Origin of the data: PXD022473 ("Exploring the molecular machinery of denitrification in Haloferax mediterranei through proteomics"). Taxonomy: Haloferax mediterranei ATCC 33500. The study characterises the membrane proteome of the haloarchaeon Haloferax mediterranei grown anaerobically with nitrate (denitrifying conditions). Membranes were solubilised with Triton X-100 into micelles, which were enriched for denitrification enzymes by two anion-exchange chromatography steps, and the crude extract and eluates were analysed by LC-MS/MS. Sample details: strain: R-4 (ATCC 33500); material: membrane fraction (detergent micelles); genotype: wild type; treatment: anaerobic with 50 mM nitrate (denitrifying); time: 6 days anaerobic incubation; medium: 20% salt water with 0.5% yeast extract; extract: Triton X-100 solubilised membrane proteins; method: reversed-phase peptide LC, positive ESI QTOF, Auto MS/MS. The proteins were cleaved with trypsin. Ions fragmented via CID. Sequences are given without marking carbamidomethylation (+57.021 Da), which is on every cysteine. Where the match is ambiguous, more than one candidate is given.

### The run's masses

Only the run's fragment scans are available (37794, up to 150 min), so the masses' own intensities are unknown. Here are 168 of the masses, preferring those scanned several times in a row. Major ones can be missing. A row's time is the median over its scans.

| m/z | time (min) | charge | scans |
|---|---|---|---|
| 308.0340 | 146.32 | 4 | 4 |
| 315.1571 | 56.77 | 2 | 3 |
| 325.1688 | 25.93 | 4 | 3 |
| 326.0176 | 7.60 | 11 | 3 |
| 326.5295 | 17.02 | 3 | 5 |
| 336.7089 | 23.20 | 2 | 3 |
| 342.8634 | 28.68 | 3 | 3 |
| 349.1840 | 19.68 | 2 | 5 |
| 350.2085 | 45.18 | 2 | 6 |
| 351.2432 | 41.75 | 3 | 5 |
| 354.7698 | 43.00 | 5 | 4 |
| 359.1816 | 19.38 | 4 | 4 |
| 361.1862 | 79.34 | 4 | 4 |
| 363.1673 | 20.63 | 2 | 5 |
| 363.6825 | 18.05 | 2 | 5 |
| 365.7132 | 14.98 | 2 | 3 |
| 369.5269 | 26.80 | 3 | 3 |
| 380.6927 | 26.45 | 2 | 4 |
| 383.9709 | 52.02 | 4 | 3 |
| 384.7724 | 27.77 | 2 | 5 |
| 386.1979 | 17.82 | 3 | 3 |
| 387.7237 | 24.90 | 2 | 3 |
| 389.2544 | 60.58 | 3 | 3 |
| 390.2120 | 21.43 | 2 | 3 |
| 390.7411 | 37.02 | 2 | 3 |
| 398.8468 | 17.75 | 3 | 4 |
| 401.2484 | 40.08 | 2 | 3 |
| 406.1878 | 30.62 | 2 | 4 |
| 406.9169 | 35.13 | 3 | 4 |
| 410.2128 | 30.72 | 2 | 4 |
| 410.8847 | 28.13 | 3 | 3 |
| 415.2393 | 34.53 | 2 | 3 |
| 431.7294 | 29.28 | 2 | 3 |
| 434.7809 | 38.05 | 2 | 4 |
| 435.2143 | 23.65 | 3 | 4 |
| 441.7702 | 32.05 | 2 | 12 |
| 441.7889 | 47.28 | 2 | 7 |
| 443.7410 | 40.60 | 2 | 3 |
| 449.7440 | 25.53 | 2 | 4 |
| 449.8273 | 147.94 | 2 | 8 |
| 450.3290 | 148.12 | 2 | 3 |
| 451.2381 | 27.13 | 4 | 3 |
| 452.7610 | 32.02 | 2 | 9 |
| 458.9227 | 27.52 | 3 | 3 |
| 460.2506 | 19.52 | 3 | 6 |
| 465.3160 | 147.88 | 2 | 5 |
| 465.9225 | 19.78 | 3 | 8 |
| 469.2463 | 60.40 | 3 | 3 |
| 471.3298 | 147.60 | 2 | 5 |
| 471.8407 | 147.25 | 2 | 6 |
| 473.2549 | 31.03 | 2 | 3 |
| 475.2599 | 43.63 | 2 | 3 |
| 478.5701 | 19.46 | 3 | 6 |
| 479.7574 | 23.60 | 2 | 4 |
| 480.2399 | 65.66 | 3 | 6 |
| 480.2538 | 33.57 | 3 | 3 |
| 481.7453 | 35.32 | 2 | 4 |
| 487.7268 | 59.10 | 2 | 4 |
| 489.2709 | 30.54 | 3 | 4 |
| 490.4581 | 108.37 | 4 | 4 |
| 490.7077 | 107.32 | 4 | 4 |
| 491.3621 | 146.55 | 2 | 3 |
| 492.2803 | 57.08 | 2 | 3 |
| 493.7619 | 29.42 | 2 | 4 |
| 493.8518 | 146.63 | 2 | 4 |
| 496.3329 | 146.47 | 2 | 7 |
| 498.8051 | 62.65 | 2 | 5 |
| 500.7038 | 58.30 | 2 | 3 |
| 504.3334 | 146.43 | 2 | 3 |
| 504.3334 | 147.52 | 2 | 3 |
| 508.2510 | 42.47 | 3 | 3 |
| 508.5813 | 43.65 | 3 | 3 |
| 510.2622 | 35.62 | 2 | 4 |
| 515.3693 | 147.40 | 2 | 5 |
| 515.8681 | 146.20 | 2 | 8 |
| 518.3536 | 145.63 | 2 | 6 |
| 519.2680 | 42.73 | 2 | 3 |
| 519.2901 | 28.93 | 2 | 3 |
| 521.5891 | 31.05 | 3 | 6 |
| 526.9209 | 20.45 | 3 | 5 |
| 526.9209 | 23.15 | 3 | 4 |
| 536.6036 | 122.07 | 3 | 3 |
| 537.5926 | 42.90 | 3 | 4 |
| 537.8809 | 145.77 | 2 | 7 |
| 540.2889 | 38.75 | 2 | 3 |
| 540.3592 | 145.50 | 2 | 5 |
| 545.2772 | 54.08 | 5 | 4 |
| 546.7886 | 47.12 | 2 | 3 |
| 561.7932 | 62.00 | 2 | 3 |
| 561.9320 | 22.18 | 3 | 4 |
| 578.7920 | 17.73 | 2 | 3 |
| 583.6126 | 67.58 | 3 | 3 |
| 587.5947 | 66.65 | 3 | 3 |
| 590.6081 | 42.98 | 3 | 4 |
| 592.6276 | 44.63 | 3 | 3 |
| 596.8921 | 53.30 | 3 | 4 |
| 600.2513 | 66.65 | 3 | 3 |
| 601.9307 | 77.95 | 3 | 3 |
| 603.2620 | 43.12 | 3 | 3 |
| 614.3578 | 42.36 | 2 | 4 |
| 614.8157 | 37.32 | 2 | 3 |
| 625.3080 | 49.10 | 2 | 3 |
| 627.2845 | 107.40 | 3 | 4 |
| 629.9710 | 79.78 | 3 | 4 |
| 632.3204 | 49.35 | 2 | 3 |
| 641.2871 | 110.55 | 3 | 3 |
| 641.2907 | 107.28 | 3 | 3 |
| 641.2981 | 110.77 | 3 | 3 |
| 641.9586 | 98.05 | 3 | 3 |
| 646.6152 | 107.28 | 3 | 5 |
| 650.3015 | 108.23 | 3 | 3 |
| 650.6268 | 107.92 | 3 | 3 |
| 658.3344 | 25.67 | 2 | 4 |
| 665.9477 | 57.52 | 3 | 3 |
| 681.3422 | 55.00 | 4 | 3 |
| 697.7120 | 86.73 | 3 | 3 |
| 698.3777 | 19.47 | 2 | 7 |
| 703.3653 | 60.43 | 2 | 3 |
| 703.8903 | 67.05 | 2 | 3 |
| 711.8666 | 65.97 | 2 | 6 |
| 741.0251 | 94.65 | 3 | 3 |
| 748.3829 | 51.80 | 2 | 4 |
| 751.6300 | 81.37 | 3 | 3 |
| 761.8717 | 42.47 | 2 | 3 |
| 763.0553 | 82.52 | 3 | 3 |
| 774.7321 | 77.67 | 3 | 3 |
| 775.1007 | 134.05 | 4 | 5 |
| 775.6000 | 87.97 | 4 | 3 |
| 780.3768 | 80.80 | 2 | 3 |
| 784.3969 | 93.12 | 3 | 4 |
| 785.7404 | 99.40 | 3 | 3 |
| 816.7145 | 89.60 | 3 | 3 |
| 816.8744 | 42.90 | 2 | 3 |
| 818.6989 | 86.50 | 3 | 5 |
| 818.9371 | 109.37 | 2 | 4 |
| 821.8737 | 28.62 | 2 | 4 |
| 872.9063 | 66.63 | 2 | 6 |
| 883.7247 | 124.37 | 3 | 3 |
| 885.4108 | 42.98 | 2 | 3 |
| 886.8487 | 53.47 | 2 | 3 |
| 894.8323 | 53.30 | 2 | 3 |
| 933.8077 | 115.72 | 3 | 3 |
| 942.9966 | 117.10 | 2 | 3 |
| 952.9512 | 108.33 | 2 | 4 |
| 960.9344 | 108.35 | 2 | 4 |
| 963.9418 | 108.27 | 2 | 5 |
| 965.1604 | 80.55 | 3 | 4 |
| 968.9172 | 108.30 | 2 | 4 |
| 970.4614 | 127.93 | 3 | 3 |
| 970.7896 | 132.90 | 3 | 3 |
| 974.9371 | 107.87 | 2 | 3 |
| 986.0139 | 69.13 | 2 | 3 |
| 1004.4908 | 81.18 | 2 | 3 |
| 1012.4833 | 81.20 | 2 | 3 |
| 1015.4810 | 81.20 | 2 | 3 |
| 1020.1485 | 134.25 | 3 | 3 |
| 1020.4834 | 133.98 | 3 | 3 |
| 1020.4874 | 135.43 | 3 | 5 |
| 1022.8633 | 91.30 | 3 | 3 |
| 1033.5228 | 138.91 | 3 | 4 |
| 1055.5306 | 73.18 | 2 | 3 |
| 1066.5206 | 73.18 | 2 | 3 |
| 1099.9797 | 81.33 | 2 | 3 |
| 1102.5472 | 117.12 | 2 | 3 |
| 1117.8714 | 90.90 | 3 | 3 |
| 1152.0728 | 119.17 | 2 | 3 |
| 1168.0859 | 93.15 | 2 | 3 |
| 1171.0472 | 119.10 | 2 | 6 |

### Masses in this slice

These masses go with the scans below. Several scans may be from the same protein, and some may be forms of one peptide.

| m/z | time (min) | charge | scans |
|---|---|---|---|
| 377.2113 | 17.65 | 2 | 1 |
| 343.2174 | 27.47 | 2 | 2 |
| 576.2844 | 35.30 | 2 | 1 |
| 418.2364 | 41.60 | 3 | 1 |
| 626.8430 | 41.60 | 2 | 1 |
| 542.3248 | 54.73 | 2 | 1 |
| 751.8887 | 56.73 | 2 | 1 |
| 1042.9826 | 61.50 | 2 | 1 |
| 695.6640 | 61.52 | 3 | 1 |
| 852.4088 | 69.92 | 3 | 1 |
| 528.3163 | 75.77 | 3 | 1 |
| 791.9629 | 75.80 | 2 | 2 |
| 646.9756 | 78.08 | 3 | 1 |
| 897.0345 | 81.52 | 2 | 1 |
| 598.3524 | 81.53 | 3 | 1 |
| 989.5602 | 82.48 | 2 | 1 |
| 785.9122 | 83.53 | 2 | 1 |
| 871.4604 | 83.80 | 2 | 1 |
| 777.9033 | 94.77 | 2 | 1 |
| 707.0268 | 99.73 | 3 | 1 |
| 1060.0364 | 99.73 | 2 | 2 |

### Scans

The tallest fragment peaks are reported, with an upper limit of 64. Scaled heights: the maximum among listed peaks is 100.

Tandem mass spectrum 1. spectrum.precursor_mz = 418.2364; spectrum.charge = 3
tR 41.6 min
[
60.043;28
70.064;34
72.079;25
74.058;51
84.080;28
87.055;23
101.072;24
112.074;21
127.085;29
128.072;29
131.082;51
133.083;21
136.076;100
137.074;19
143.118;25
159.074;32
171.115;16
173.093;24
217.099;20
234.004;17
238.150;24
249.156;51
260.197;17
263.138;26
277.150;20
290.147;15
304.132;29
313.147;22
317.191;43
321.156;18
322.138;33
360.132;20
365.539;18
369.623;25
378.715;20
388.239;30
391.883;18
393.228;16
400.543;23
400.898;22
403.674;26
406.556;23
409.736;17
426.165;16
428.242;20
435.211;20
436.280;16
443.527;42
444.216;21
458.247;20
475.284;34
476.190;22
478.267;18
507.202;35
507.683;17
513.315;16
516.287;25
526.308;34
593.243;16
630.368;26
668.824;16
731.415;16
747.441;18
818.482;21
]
Best candidate: GTYLATK(carb)TNIK (0.50); else GTYLATKTNIK(carb) (0.40)
Too few site-determining ions to place the modification firmly.
From: Molybdate transport protein (HFX_1982, I3R615)
Peak annotations (first sequence):
ion	m/z
imm. T	74.06
imm. K-NH3	84.08
imm. N	87.06
a2	131.08
imm. Y	136.08
b2	159.07
y4^2	238.15
y2	260.20
b3-H2O	304.13
b3	322.14
y7^2	409.74
y4	475.28
y6	747.44
y7	818.48

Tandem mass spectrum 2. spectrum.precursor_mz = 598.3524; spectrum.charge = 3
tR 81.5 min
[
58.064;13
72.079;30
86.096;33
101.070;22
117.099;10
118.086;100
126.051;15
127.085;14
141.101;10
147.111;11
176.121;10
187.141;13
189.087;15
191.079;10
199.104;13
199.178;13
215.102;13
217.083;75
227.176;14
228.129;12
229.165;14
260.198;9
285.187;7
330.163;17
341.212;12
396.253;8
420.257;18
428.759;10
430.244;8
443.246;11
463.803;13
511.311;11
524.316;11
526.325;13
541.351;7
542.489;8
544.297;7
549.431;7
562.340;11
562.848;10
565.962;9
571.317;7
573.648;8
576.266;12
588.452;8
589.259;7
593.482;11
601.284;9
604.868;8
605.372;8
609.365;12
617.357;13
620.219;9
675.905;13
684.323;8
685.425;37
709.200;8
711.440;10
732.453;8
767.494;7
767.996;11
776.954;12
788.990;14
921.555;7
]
Best candidate: unknown

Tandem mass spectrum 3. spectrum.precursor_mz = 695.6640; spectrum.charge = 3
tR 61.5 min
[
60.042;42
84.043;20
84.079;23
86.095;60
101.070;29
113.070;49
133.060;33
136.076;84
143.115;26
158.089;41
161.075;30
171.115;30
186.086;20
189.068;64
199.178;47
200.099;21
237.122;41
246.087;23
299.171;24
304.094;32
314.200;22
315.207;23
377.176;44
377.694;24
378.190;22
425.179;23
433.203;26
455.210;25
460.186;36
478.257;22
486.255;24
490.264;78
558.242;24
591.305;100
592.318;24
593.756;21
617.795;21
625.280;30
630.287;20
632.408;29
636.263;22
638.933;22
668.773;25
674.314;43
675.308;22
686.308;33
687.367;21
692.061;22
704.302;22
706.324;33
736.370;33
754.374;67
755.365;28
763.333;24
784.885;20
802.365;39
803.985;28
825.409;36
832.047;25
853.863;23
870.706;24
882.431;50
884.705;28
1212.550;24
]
Best candidate: GMGDTLVQADQSGAYTLSDR (0.99)
From: Molybdate transport protein (HFX_1982, I3R615)
Peak annotations:
ion	m/z
imm. Q-NH3	84.04
imm. L/I	86.10
imm. Q	101.07
imm. Y	136.08
a2	161.08
b2	189.07
y4-NH3^2	237.12
b3	246.09
int. VQA	299.17
int. MGD	304.09
y3	377.18
y6^2	377.69
y8-NH3^2	433.20
y4	490.26
y5	591.31
b7	674.31
y13^2	706.32
y6-H2O	736.37
y6	754.37
b8	802.37
y7	825.41
y8	882.43
y11	1212.55

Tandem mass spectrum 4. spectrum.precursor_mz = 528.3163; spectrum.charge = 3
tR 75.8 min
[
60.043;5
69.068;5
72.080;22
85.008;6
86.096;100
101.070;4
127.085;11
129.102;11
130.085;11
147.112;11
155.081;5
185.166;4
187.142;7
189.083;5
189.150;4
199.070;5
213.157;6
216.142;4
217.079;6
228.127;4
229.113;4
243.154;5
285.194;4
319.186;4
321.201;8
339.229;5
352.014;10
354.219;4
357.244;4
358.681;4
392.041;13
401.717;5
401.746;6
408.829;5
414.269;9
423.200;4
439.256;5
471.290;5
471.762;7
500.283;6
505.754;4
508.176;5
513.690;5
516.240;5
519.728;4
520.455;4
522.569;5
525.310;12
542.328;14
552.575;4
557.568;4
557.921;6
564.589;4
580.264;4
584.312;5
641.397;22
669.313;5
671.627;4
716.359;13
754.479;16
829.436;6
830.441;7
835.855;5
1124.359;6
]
Best candidate: TNIK(carb)SEILVQGPLK (0.70); else (carb)-TNIKSEILVQGPLK (0.15)
Too few site-determining ions to place the modification firmly.
From: Molybdate transport protein (HFX_1982, I3R615)
Peak annotations (first sequence):
ion	m/z
imm. S	60.04
imm. V	72.08
imm. L/I	86.10
imm. Q	101.07
int. GP-CO	127.09
y1-H2O	129.10
y1-NH3	130.09
y1	147.11
int. GP	155.08
int. LV-CO	185.17
b2-NH3	199.07
int. LV	213.16
int. SE	217.08
y6^2	321.20
y3	357.24
b6^2	358.68
y4	414.27
b8^2	471.76
b4	500.28
y5	542.33
y6	641.40
b6	716.36
y7	754.48
b7	829.44

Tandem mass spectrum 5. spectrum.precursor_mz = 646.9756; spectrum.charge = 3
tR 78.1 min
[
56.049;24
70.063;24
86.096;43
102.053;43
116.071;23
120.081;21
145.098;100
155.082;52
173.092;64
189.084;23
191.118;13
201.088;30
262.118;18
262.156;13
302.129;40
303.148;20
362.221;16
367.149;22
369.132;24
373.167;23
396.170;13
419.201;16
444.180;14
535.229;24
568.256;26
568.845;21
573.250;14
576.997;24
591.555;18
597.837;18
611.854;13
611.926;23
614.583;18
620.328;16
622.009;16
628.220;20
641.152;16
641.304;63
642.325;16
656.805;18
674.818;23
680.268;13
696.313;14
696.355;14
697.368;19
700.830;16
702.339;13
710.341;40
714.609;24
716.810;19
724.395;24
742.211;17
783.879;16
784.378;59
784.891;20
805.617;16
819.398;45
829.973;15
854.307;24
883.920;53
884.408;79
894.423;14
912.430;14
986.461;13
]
Best candidate: ATEAFATIAESESTFVSR + a sodium ion in place of a proton (+21.982 Da) (site open) (0.30)
From: Molybdate transport protein (HFX_1982, I3R615), if the peptide is right
Peak annotations:
ion	m/z
imm. L/I	86.10
imm. E	102.05
imm. F	120.08
a2	145.10
b2-H2O	155.08
b2	173.09
y2	262.16
b4	373.17
precursor-NH3^3	641.30
y12^2	674.82
y6	696.36
y13^2	710.34
y14^2	783.88
y15^2	819.40
y16^2	883.92
y8-H2O	894.42
y8	912.43

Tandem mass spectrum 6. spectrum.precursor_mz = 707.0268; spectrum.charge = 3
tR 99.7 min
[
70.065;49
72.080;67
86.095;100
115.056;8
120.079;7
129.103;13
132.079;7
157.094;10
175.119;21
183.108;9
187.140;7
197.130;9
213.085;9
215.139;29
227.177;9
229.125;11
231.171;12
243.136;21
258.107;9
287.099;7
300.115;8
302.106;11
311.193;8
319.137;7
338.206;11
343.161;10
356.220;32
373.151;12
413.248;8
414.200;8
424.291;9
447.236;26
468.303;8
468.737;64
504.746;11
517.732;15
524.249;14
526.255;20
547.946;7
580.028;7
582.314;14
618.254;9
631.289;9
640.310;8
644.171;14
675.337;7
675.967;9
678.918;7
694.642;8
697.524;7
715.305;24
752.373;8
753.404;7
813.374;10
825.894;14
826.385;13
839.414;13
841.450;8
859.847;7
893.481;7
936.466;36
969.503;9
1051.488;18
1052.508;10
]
Best candidate: ELLIWDAAGVDPSGK(carb)WYR (0.80)
From: Molybdate transport protein (HFX_1982, I3R615), if the peptide is right
Peak annotations:
ion	m/z
imm. P	70.07
imm. V	72.08
imm. L/I	86.10
y1	175.12
a2	215.14
int. LL	227.18
b2	243.14
int. DAA	258.11
b3-H2O	338.21
int. AGVD	343.16
b3	356.22
int. WDA	373.15
y7^2	468.74
y8-NH3^2	517.73
y8^2	526.26
y11-NH3^2	631.29
y12^2	675.34
y5	752.37
y14^2	825.89
y6	839.41
b7	841.45
y7	936.47
b9	969.50
y8	1051.49

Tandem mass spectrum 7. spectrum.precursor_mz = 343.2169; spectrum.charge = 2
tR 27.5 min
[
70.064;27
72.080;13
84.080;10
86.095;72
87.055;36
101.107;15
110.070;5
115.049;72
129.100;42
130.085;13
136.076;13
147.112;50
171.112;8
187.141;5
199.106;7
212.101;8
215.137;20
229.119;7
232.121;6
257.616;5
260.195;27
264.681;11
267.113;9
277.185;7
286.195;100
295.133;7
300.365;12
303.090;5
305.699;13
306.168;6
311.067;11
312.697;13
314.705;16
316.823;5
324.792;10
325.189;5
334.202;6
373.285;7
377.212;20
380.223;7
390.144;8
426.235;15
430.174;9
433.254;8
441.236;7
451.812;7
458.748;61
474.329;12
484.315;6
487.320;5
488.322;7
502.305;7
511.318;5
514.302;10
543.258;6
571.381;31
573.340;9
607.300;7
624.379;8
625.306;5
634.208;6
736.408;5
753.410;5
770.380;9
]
Best candidate: GGPTILK (0.99)
From: Molybdate transport protein (HFX_1982, I3R615)
Peak annotations:
ion	m/z
imm. P	70.06
imm. K-NH3	84.08
imm. L/I	86.10
a2	87.06
imm. K	101.11
b2	115.05
y1-NH3	130.09
y1	147.11
int. PT-CO	171.11
int. PT	199.11
b3	212.10
y2	260.20
y5-H2O^2	277.19
y5^2	286.20
y6-H2O^2	305.70
y6^2	314.71
y3	373.29
b5	426.24
y4	474.33
y5	571.38

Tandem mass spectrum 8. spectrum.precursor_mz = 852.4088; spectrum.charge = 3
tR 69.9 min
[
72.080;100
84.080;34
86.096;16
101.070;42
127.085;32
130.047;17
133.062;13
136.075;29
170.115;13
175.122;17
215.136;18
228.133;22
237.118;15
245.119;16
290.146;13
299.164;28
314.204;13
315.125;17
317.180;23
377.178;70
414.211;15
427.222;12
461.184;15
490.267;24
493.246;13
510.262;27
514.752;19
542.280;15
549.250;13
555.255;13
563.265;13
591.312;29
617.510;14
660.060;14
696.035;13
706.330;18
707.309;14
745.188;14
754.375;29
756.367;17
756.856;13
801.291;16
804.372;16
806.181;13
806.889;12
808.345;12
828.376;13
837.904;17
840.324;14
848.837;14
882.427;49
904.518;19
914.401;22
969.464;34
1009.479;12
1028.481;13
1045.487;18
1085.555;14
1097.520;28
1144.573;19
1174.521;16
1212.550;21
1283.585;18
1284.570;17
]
Relative to scan 3, the neutral mass is about 470.23 Da heavier. Recurring here: scan 3's y3, y4, y5, y6, y8, y11 and y13^2. Shifted by that mass: scan 3's b7 to 1144.57 (b11 here).
Best candidate: EIGK(carb)GMGDTLVQADQSGAYTLSDR (0.80); else (carb)-EIGKGMGDTLVQADQSGAYTLSDR (0.05)
Too few site-determining ions to place the modification firmly.
From: Molybdate transport protein (HFX_1982, I3R615)
Peak annotations (first sequence):
ion	m/z
imm. V	72.08
imm. L/I	86.10
imm. Q	101.07
imm. Y	136.08
y1	175.12
a2	215.14
int. VQ	228.13
y4-NH3^2	237.12
y2	290.15
y3	377.18
y4	490.27
b5-H2O	510.26
y5	591.31
y13^2	706.33
y6	754.38
b16-H2O^2	828.38
y8	882.43
b9-H2O	914.40
y9	969.46
b10-NH3	1028.48
b10	1045.49
y10	1097.52
b11	1144.57
y11	1212.55
y12	1283.59

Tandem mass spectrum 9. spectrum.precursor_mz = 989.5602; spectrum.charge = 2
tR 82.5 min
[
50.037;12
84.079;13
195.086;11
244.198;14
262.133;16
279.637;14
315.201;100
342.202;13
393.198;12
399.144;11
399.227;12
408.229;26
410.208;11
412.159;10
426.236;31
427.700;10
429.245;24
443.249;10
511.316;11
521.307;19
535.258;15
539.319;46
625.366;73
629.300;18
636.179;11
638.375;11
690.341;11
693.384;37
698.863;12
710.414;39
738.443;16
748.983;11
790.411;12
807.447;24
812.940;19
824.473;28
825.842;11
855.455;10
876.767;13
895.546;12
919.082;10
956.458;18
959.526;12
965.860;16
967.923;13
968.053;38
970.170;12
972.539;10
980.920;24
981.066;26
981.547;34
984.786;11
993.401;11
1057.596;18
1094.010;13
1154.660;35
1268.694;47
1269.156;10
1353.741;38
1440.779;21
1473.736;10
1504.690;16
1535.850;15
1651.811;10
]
Best candidate: GGPTILK(carb)NPYGVIPVNPAK (0.90)
From: Molybdate transport protein (HFX_1982, I3R615)
Peak annotations:
ion	m/z
y3	315.20
b5-H2O	408.23
b5	426.24
y4	429.25
b6-H2O	521.31
b6	539.32
y6	625.37
b7-NH3	693.38
b7	710.41
y7	738.44
b8-NH3	807.45
b8	824.47
precursor-NH3^2	981.07
y10	1057.60
y11	1154.66
y12	1268.69
b13	1353.74
y14-NH3	1535.85

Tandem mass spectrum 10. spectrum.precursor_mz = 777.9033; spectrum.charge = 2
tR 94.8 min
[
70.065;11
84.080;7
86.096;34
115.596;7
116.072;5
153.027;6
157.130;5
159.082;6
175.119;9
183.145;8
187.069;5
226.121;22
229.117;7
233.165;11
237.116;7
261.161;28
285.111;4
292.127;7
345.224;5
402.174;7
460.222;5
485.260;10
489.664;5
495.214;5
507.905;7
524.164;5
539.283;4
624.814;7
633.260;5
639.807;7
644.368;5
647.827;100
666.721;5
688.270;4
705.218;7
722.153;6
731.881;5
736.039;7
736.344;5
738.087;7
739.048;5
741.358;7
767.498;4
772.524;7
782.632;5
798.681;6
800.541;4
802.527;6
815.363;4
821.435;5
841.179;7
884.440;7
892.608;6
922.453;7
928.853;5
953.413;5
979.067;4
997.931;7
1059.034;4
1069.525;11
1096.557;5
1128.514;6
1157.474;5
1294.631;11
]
Best candidate: FLPQFYDLADAVR (0.99)
From: HD domain-containing protein (HFX_1176, I3R3S9)
Peak annotations:
ion	m/z
imm. P	70.07
imm. L/I	86.10
y1	175.12
int. AD	187.07
int. DL	229.12
a2	233.17
b2	261.16
y3	345.22
y6	644.37
y11^2	647.83
y8	922.45
y9	1069.53
y11	1294.63

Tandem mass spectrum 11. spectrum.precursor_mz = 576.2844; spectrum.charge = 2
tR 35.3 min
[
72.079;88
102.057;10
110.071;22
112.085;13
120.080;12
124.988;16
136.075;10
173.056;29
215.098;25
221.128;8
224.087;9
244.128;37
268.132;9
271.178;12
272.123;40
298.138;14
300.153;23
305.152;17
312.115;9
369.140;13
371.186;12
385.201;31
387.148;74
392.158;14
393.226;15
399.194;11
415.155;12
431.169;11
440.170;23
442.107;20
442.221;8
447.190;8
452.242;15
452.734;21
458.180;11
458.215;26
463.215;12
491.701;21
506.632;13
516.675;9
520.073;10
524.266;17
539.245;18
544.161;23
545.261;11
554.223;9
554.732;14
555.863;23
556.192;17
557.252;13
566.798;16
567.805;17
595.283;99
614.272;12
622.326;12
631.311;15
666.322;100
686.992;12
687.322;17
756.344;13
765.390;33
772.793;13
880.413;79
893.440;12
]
Best candidate: unidentified

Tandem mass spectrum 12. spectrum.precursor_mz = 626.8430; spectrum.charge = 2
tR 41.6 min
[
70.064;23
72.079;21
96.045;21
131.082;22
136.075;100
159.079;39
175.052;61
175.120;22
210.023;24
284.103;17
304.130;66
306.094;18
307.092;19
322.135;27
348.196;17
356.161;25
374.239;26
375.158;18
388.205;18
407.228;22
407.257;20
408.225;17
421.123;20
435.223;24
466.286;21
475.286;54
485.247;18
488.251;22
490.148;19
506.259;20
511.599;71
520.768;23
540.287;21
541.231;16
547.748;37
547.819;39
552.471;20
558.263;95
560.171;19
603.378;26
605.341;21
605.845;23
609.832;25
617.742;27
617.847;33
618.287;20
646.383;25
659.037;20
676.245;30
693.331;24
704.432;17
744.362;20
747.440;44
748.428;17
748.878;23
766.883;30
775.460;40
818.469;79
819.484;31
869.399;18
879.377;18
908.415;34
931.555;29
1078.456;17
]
Best candidate: GTYLATK(carb)TNIK (0.90)
From: Molybdate transport protein (HFX_1982, I3R615)
Peak annotations:
ion	m/z
a2	131.08
imm. Y	136.08
b2	159.08
b3-H2O	304.13
b3	322.14
y3	374.24
a4	407.23
b4	435.22
y8^2	466.29
y4	475.29
b5-H2O	488.25
b5	506.26
y9^2	547.82
precursor-H2O^2	617.85
y5	646.38
y6	747.44
y7	818.47
y8	931.56

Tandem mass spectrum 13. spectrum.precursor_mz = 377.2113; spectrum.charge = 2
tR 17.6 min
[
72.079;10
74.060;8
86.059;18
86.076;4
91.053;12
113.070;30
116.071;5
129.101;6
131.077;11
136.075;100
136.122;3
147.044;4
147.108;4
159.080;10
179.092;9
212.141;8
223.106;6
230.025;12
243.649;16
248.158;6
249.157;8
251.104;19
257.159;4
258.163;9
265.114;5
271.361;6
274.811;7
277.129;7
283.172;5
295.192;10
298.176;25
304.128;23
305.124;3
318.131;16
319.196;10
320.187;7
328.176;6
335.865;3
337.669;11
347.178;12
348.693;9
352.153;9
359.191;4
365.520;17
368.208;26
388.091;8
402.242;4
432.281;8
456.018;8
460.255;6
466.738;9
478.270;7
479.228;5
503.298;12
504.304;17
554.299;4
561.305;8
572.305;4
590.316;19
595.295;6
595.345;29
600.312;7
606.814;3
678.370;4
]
Best candidate: GTYLATK (0.90)
From: Molybdate transport protein (HFX_1982, I3R615)
Peak annotations:
ion	m/z
imm. T	74.06
y1-H2O	129.10
imm. Y	136.08
y2	248.16
y5^2	298.18
b3-H2O	304.13
y3	319.20
precursor-H2O^2	368.21
y4	432.28
y5	595.35

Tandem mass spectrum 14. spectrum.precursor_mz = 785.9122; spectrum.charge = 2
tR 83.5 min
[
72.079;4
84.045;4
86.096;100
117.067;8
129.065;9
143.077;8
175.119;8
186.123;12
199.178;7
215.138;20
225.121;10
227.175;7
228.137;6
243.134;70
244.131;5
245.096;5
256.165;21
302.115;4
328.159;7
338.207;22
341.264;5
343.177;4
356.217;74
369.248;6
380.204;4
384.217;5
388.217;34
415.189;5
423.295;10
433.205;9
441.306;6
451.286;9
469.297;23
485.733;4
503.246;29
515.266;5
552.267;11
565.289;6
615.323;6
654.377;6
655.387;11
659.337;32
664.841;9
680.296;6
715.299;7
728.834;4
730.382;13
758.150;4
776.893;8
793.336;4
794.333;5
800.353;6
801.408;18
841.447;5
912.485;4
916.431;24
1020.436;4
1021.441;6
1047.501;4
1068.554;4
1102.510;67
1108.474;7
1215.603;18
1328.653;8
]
Best candidate: ELLIWDAAGVDPSGK (0.99)
From: Molybdate transport protein (HFX_1982, I3R615)
Peak annotations:
ion	m/z
imm. V	72.08
imm. E-H2O	84.05
imm. L/I	86.10
int. AG	129.07
y2-H2O	186.12
int. LL-CO	199.18
a2	215.14
b2-H2O	225.12
int. LL	227.18
b2	243.13
int. WD	302.12
b3-H2O	338.21
b3	356.22
y4	388.22
a4	441.31
b4-H2O	451.29
b4	469.30
y5	503.25
b5	655.39
y7	659.34
y13^2	664.84
y8	730.38
precursor-H2O^2	776.89
y9	801.41
b7	841.45
b8	912.49
y10	916.43
b10	1068.55
y11	1102.51
y12	1215.60

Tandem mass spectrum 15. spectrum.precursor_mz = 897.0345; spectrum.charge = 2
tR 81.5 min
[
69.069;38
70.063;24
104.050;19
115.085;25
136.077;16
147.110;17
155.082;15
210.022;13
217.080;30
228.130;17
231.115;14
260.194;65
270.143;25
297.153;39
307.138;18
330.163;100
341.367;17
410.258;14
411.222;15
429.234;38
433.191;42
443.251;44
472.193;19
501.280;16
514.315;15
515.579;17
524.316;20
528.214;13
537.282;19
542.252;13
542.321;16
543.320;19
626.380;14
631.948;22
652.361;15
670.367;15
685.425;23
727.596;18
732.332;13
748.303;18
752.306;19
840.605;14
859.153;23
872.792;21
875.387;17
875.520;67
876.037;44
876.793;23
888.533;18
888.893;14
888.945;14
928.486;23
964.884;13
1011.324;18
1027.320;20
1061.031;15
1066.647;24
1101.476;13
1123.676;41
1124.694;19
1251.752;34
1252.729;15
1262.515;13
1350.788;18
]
Best candidate: SEILVQGPLK(carb)GGPTILK (0.90)
From: Molybdate transport protein (HFX_1982, I3R615)
Peak annotations:
ion	m/z
imm. P	70.06
y1	147.11
b2	217.08
y2	260.19
b3	330.16
b4	443.25
b5-H2O	524.32
b5	542.32
y12^2	626.38
b6-H2O	652.36
b6	670.37
y7	685.43
precursor-NH3^2	888.53
y10	1066.65
y11	1123.68
y12	1251.75
y13	1350.79

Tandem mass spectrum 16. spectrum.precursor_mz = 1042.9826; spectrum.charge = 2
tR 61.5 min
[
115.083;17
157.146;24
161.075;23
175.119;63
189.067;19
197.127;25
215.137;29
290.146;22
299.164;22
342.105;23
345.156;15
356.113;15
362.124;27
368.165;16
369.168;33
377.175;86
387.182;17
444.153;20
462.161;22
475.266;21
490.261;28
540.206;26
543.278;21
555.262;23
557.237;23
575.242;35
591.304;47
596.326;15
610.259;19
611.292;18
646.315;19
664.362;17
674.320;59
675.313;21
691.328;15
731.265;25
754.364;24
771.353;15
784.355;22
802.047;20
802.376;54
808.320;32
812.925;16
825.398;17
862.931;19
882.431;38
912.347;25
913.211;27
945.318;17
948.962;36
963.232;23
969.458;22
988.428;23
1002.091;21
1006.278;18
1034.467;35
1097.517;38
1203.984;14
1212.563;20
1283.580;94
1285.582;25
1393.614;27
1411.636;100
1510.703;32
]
The same neutral mass as scan 3, at another charge and at about the same time. The peaks in common include that scan's b8, y3, y4, y5, y6, y7, y8 and y11.
Best candidate: GMGDTLVQADQSGAYTLSDR (0.99)
From: Molybdate transport protein (HFX_1982, I3R615)
Peak annotations:
ion	m/z
a2	161.08
y1	175.12
b2	189.07
int. TL-H2O	197.13
int. TL	215.14
y2	290.15
y3	377.18
int. GDTL	387.18
b5-H2O	444.15
b5	462.16
y4	490.26
b6-H2O	557.24
b6	575.24
y5	591.30
a7	646.32
b7	674.32
y6	754.36
b8-H2O	784.36
b8	802.38
y7	825.40
y16^2	862.93
y8	882.43
y18^2	948.96
y9	969.46
b10	988.43
precursor-NH3^2	1034.47
y10	1097.52
y11	1212.56
y12	1283.58
y13-H2O	1393.61
y13	1411.64
y14	1510.70

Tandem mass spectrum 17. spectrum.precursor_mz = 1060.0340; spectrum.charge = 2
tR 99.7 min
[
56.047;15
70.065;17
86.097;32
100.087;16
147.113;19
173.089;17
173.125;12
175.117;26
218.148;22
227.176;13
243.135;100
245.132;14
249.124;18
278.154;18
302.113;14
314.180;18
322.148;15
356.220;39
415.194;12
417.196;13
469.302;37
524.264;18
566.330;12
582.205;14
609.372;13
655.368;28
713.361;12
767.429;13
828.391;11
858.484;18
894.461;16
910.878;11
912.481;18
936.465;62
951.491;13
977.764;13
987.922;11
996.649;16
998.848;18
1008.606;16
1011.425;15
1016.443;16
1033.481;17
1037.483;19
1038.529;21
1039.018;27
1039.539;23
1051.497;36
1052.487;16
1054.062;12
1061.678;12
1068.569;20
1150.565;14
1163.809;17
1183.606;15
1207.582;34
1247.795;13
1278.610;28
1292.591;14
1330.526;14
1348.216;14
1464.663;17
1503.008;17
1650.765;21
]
Relative to scan 14, this peptide measures about 548.24 Da heavier. Recurring here: scan 14's b2, b3, b4, b8 and b10. Moved by the same mass: scan 14's y4 to 936.47 (y7 here), y5 to 1051.50 (y8 here), y7 to 1207.58 (y10 here), y8 to 1278.61 (y11 here), y10 to 1464.66 (y13 here).
Best candidate: ELLIWDAAGVDPSGK(carb)WYR (0.90)
From: Molybdate transport protein (HFX_1982, I3R615)
Peak annotations:
ion	m/z
imm. P	70.07
imm. L/I	86.10
y1	175.12
int. LL	227.18
b2	243.14
int. WD	302.11
b3	356.22
int. IWD	415.19
b4	469.30
y3	524.26
b8-H2O	894.46
b8	912.48
y7	936.47
b9-H2O	951.49
y8-H2O	1033.48
y8	1051.50
b10	1068.57
y9	1150.57
b11	1183.61
y10	1207.58
y11	1278.61
y13	1464.66
y14	1650.77

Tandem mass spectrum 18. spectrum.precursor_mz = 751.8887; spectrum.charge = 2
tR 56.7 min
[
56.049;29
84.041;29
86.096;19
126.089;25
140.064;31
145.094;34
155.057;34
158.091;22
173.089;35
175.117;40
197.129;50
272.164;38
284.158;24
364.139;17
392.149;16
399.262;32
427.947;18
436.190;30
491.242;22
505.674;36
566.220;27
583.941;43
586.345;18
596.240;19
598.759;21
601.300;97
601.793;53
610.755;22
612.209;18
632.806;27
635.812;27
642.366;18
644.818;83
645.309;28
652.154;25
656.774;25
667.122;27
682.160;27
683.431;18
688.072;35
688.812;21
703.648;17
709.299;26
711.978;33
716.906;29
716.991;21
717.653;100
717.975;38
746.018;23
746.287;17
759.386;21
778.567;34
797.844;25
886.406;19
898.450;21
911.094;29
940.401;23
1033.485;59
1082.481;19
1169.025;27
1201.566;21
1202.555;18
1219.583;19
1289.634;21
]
Best candidate: LTSPAFEDGEAIPR (0.90)
From: YbhB/YbcL family Raf kinase inhibitor-like protein (E6P09_15270, A0A4P8PAN5)
Peak annotations:
ion	m/z
imm. L/I	86.10
y1-NH3	158.09
y1	175.12
b2-H2O	197.13
b3-H2O	284.16
y11^2	601.30
y12-H2O^2	635.81
y6	642.37
y12^2	644.82
y9	1033.49
y11	1201.57

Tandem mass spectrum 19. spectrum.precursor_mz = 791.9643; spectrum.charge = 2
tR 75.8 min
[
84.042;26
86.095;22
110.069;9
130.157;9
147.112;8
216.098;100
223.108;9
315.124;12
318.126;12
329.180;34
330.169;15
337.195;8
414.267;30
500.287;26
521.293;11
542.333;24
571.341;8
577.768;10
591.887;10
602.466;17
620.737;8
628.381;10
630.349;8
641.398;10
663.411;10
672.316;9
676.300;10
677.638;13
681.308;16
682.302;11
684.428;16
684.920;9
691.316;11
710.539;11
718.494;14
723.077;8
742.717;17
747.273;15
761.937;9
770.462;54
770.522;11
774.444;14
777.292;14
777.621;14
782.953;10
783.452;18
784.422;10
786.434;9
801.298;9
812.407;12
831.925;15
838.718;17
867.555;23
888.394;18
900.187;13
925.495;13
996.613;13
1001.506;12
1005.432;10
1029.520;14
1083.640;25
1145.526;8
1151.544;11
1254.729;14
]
Best candidate: TNIK(carb)SEILVQGPLK (0.90)
From: Molybdate transport protein (HFX_1982, I3R615)
Peak annotations:
ion	m/z
imm. L/I	86.10
y1	147.11
b2	216.10
b3	329.18
y4	414.27
b4	500.29
b9^2	521.29
y5	542.33
y6	641.40
y12^2	684.43
precursor-H2O^2	782.95
precursor-NH3^2	783.45
b7-NH3	812.41
y8	867.56
b8-NH3	925.50
y9	996.61
y10	1083.64
y11	1254.73

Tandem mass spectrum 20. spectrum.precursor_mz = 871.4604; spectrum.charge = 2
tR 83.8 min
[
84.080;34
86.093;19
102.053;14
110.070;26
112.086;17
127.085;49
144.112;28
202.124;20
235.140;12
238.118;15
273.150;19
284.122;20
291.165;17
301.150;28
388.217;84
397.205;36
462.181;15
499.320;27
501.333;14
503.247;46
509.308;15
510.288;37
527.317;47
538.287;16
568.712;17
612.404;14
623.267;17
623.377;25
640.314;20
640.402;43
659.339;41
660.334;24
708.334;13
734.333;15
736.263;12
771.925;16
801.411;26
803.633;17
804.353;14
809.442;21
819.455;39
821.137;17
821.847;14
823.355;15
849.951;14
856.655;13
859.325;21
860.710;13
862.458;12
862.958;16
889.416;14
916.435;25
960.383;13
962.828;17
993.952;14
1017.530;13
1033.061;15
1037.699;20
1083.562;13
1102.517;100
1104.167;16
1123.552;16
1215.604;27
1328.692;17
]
Against scan 14, this peptide measures about 171.10 Da heavier. Shared peaks include that scan's y4, y5, y7, y9, y10, y11 and y12. Moved by the same mass: scan 14's b3 to 527.32 (b4 here), b4 to 640.40 (b5 here).
Best candidate: K(carb)ELLIWDAAGVDPSGK (0.80); else (carb)-KELLIWDAAGVDPSGK (0.10)
Too few site-determining ions to place the modification firmly.
From: Molybdate transport protein (HFX_1982, I3R615)
Peak annotations (first sequence):
ion	m/z
imm. K-NH3	84.08
a1	144.11
b2-NH3	284.12
y3	291.17
b2	301.15
y4	388.22
b3-NH3	397.21
y5	503.25
b4-H2O	509.31
b4-NH3	510.29
b4	527.32
a5	612.40
b5-NH3	623.38
b5	640.40
y7	659.34
y9	801.41
precursor-H2O^2	862.46
precursor-NH3^2	862.96
y10	916.44
y11	1102.52
y12	1215.60
y13	1328.69

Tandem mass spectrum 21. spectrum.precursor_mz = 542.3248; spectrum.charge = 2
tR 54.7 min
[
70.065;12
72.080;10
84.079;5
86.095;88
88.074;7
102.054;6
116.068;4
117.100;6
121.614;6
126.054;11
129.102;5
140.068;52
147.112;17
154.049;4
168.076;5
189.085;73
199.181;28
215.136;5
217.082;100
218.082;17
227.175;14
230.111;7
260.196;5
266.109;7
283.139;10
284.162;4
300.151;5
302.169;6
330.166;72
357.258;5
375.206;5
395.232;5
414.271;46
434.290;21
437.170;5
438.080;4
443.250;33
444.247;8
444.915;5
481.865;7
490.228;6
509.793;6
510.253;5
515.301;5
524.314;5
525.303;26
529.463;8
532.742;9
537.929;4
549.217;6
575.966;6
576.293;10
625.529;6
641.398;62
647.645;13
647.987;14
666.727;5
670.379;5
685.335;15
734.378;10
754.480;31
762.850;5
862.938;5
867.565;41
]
Compared with scan 19, this peptide measures about 499.28 Da lighter. Recurring here: scan 19's y1, y4, y6 and y8.
Best candidate: SEILVQGPLK (0.99)
From: Molybdate transport protein (HFX_1982, I3R615)
Peak annotations:
ion	m/z
imm. P	70.07
imm. V	72.08
imm. K-NH3	84.08
imm. L/I	86.10
imm. E	102.05
y1-H2O	129.10
y1	147.11
a2	189.09
int. IL-CO	199.18
b2	217.08
int. IL	227.18
y2	260.20
int. QGP	283.14
a3	302.17
b3	330.17
y4	414.27
y8^2	434.29
b4	443.25
b5-H2O	524.31
y5-NH3	525.30
y6	641.40
b6	670.38
y7	754.48
y8	867.57

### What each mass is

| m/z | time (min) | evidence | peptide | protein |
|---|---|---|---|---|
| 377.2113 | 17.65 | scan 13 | GTYLATK | Molybdate transport protein (I3R615) |
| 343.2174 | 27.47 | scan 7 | GGPTILK | Molybdate transport protein (I3R615) |
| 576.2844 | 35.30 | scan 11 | unknown | - |
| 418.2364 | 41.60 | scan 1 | GTYLATK(carb)TNIK (site uncertain) | Molybdate transport protein (I3R615) |
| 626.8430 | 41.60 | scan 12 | GTYLATK(carb)TNIK | Molybdate transport protein (I3R615) |
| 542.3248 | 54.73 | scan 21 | SEILVQGPLK | Molybdate transport protein (I3R615) |
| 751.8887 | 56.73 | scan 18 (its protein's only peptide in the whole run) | LTSPAFEDGEAIPR | YbhB/YbcL family Raf kinase inhibitor-like protein (A0A4P8PAN5) (rests on one peptide) |
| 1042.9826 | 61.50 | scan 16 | GMGDTLVQADQSGAYTLSDR | Molybdate transport protein (I3R615) |
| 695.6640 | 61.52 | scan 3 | GMGDTLVQADQSGAYTLSDR | Molybdate transport protein (I3R615) |
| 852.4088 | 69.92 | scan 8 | EIGK(carb)GMGDTLVQADQSGAYTLSDR (site uncertain) | Molybdate transport protein (I3R615) |
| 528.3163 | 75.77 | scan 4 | TNIK(carb)SEILVQGPLK (site uncertain) | Molybdate transport protein (I3R615) |
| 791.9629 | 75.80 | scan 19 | TNIK(carb)SEILVQGPLK | Molybdate transport protein (I3R615) |
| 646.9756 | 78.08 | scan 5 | ATEAFATIAESESTFVSR plus a sodium ion in place of a proton (+21.982 Da), site not determined (only a guess) | Molybdate transport protein (I3R615), if the peptide is right |
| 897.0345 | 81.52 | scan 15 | SEILVQGPLK(carb)GGPTILK | Molybdate transport protein (I3R615) |
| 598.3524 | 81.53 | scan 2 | unknown | - |
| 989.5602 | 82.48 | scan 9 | GGPTILK(carb)NPYGVIPVNPAK | Molybdate transport protein (I3R615) |
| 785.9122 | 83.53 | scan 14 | ELLIWDAAGVDPSGK | Molybdate transport protein (I3R615) |
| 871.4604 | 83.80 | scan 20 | K(carb)ELLIWDAAGVDPSGK (site uncertain) | Molybdate transport protein (I3R615) |
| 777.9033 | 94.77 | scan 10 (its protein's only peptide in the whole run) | FLPQFYDLADAVR | HD domain-containing protein (I3R3S9) (rests on one peptide) |
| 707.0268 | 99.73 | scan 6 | ELLIWDAAGVDPSGK(carb)WYR (uncertain) | Molybdate transport protein (I3R615), if the peptide is right |
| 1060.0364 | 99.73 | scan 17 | ELLIWDAAGVDPSGK(carb)WYR | Molybdate transport protein (I3R615) |

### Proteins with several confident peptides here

- Scans 1, 3, 4, 7, 8, 9, 12, 13, 14, 15, 16, 17, 19, 20 and 21: 12 peptides of Molybdate transport protein (HFX_1982, I3R615). These scans cover residues 180-262 of its 351 residues. Scans 5 and 6 may belong here too.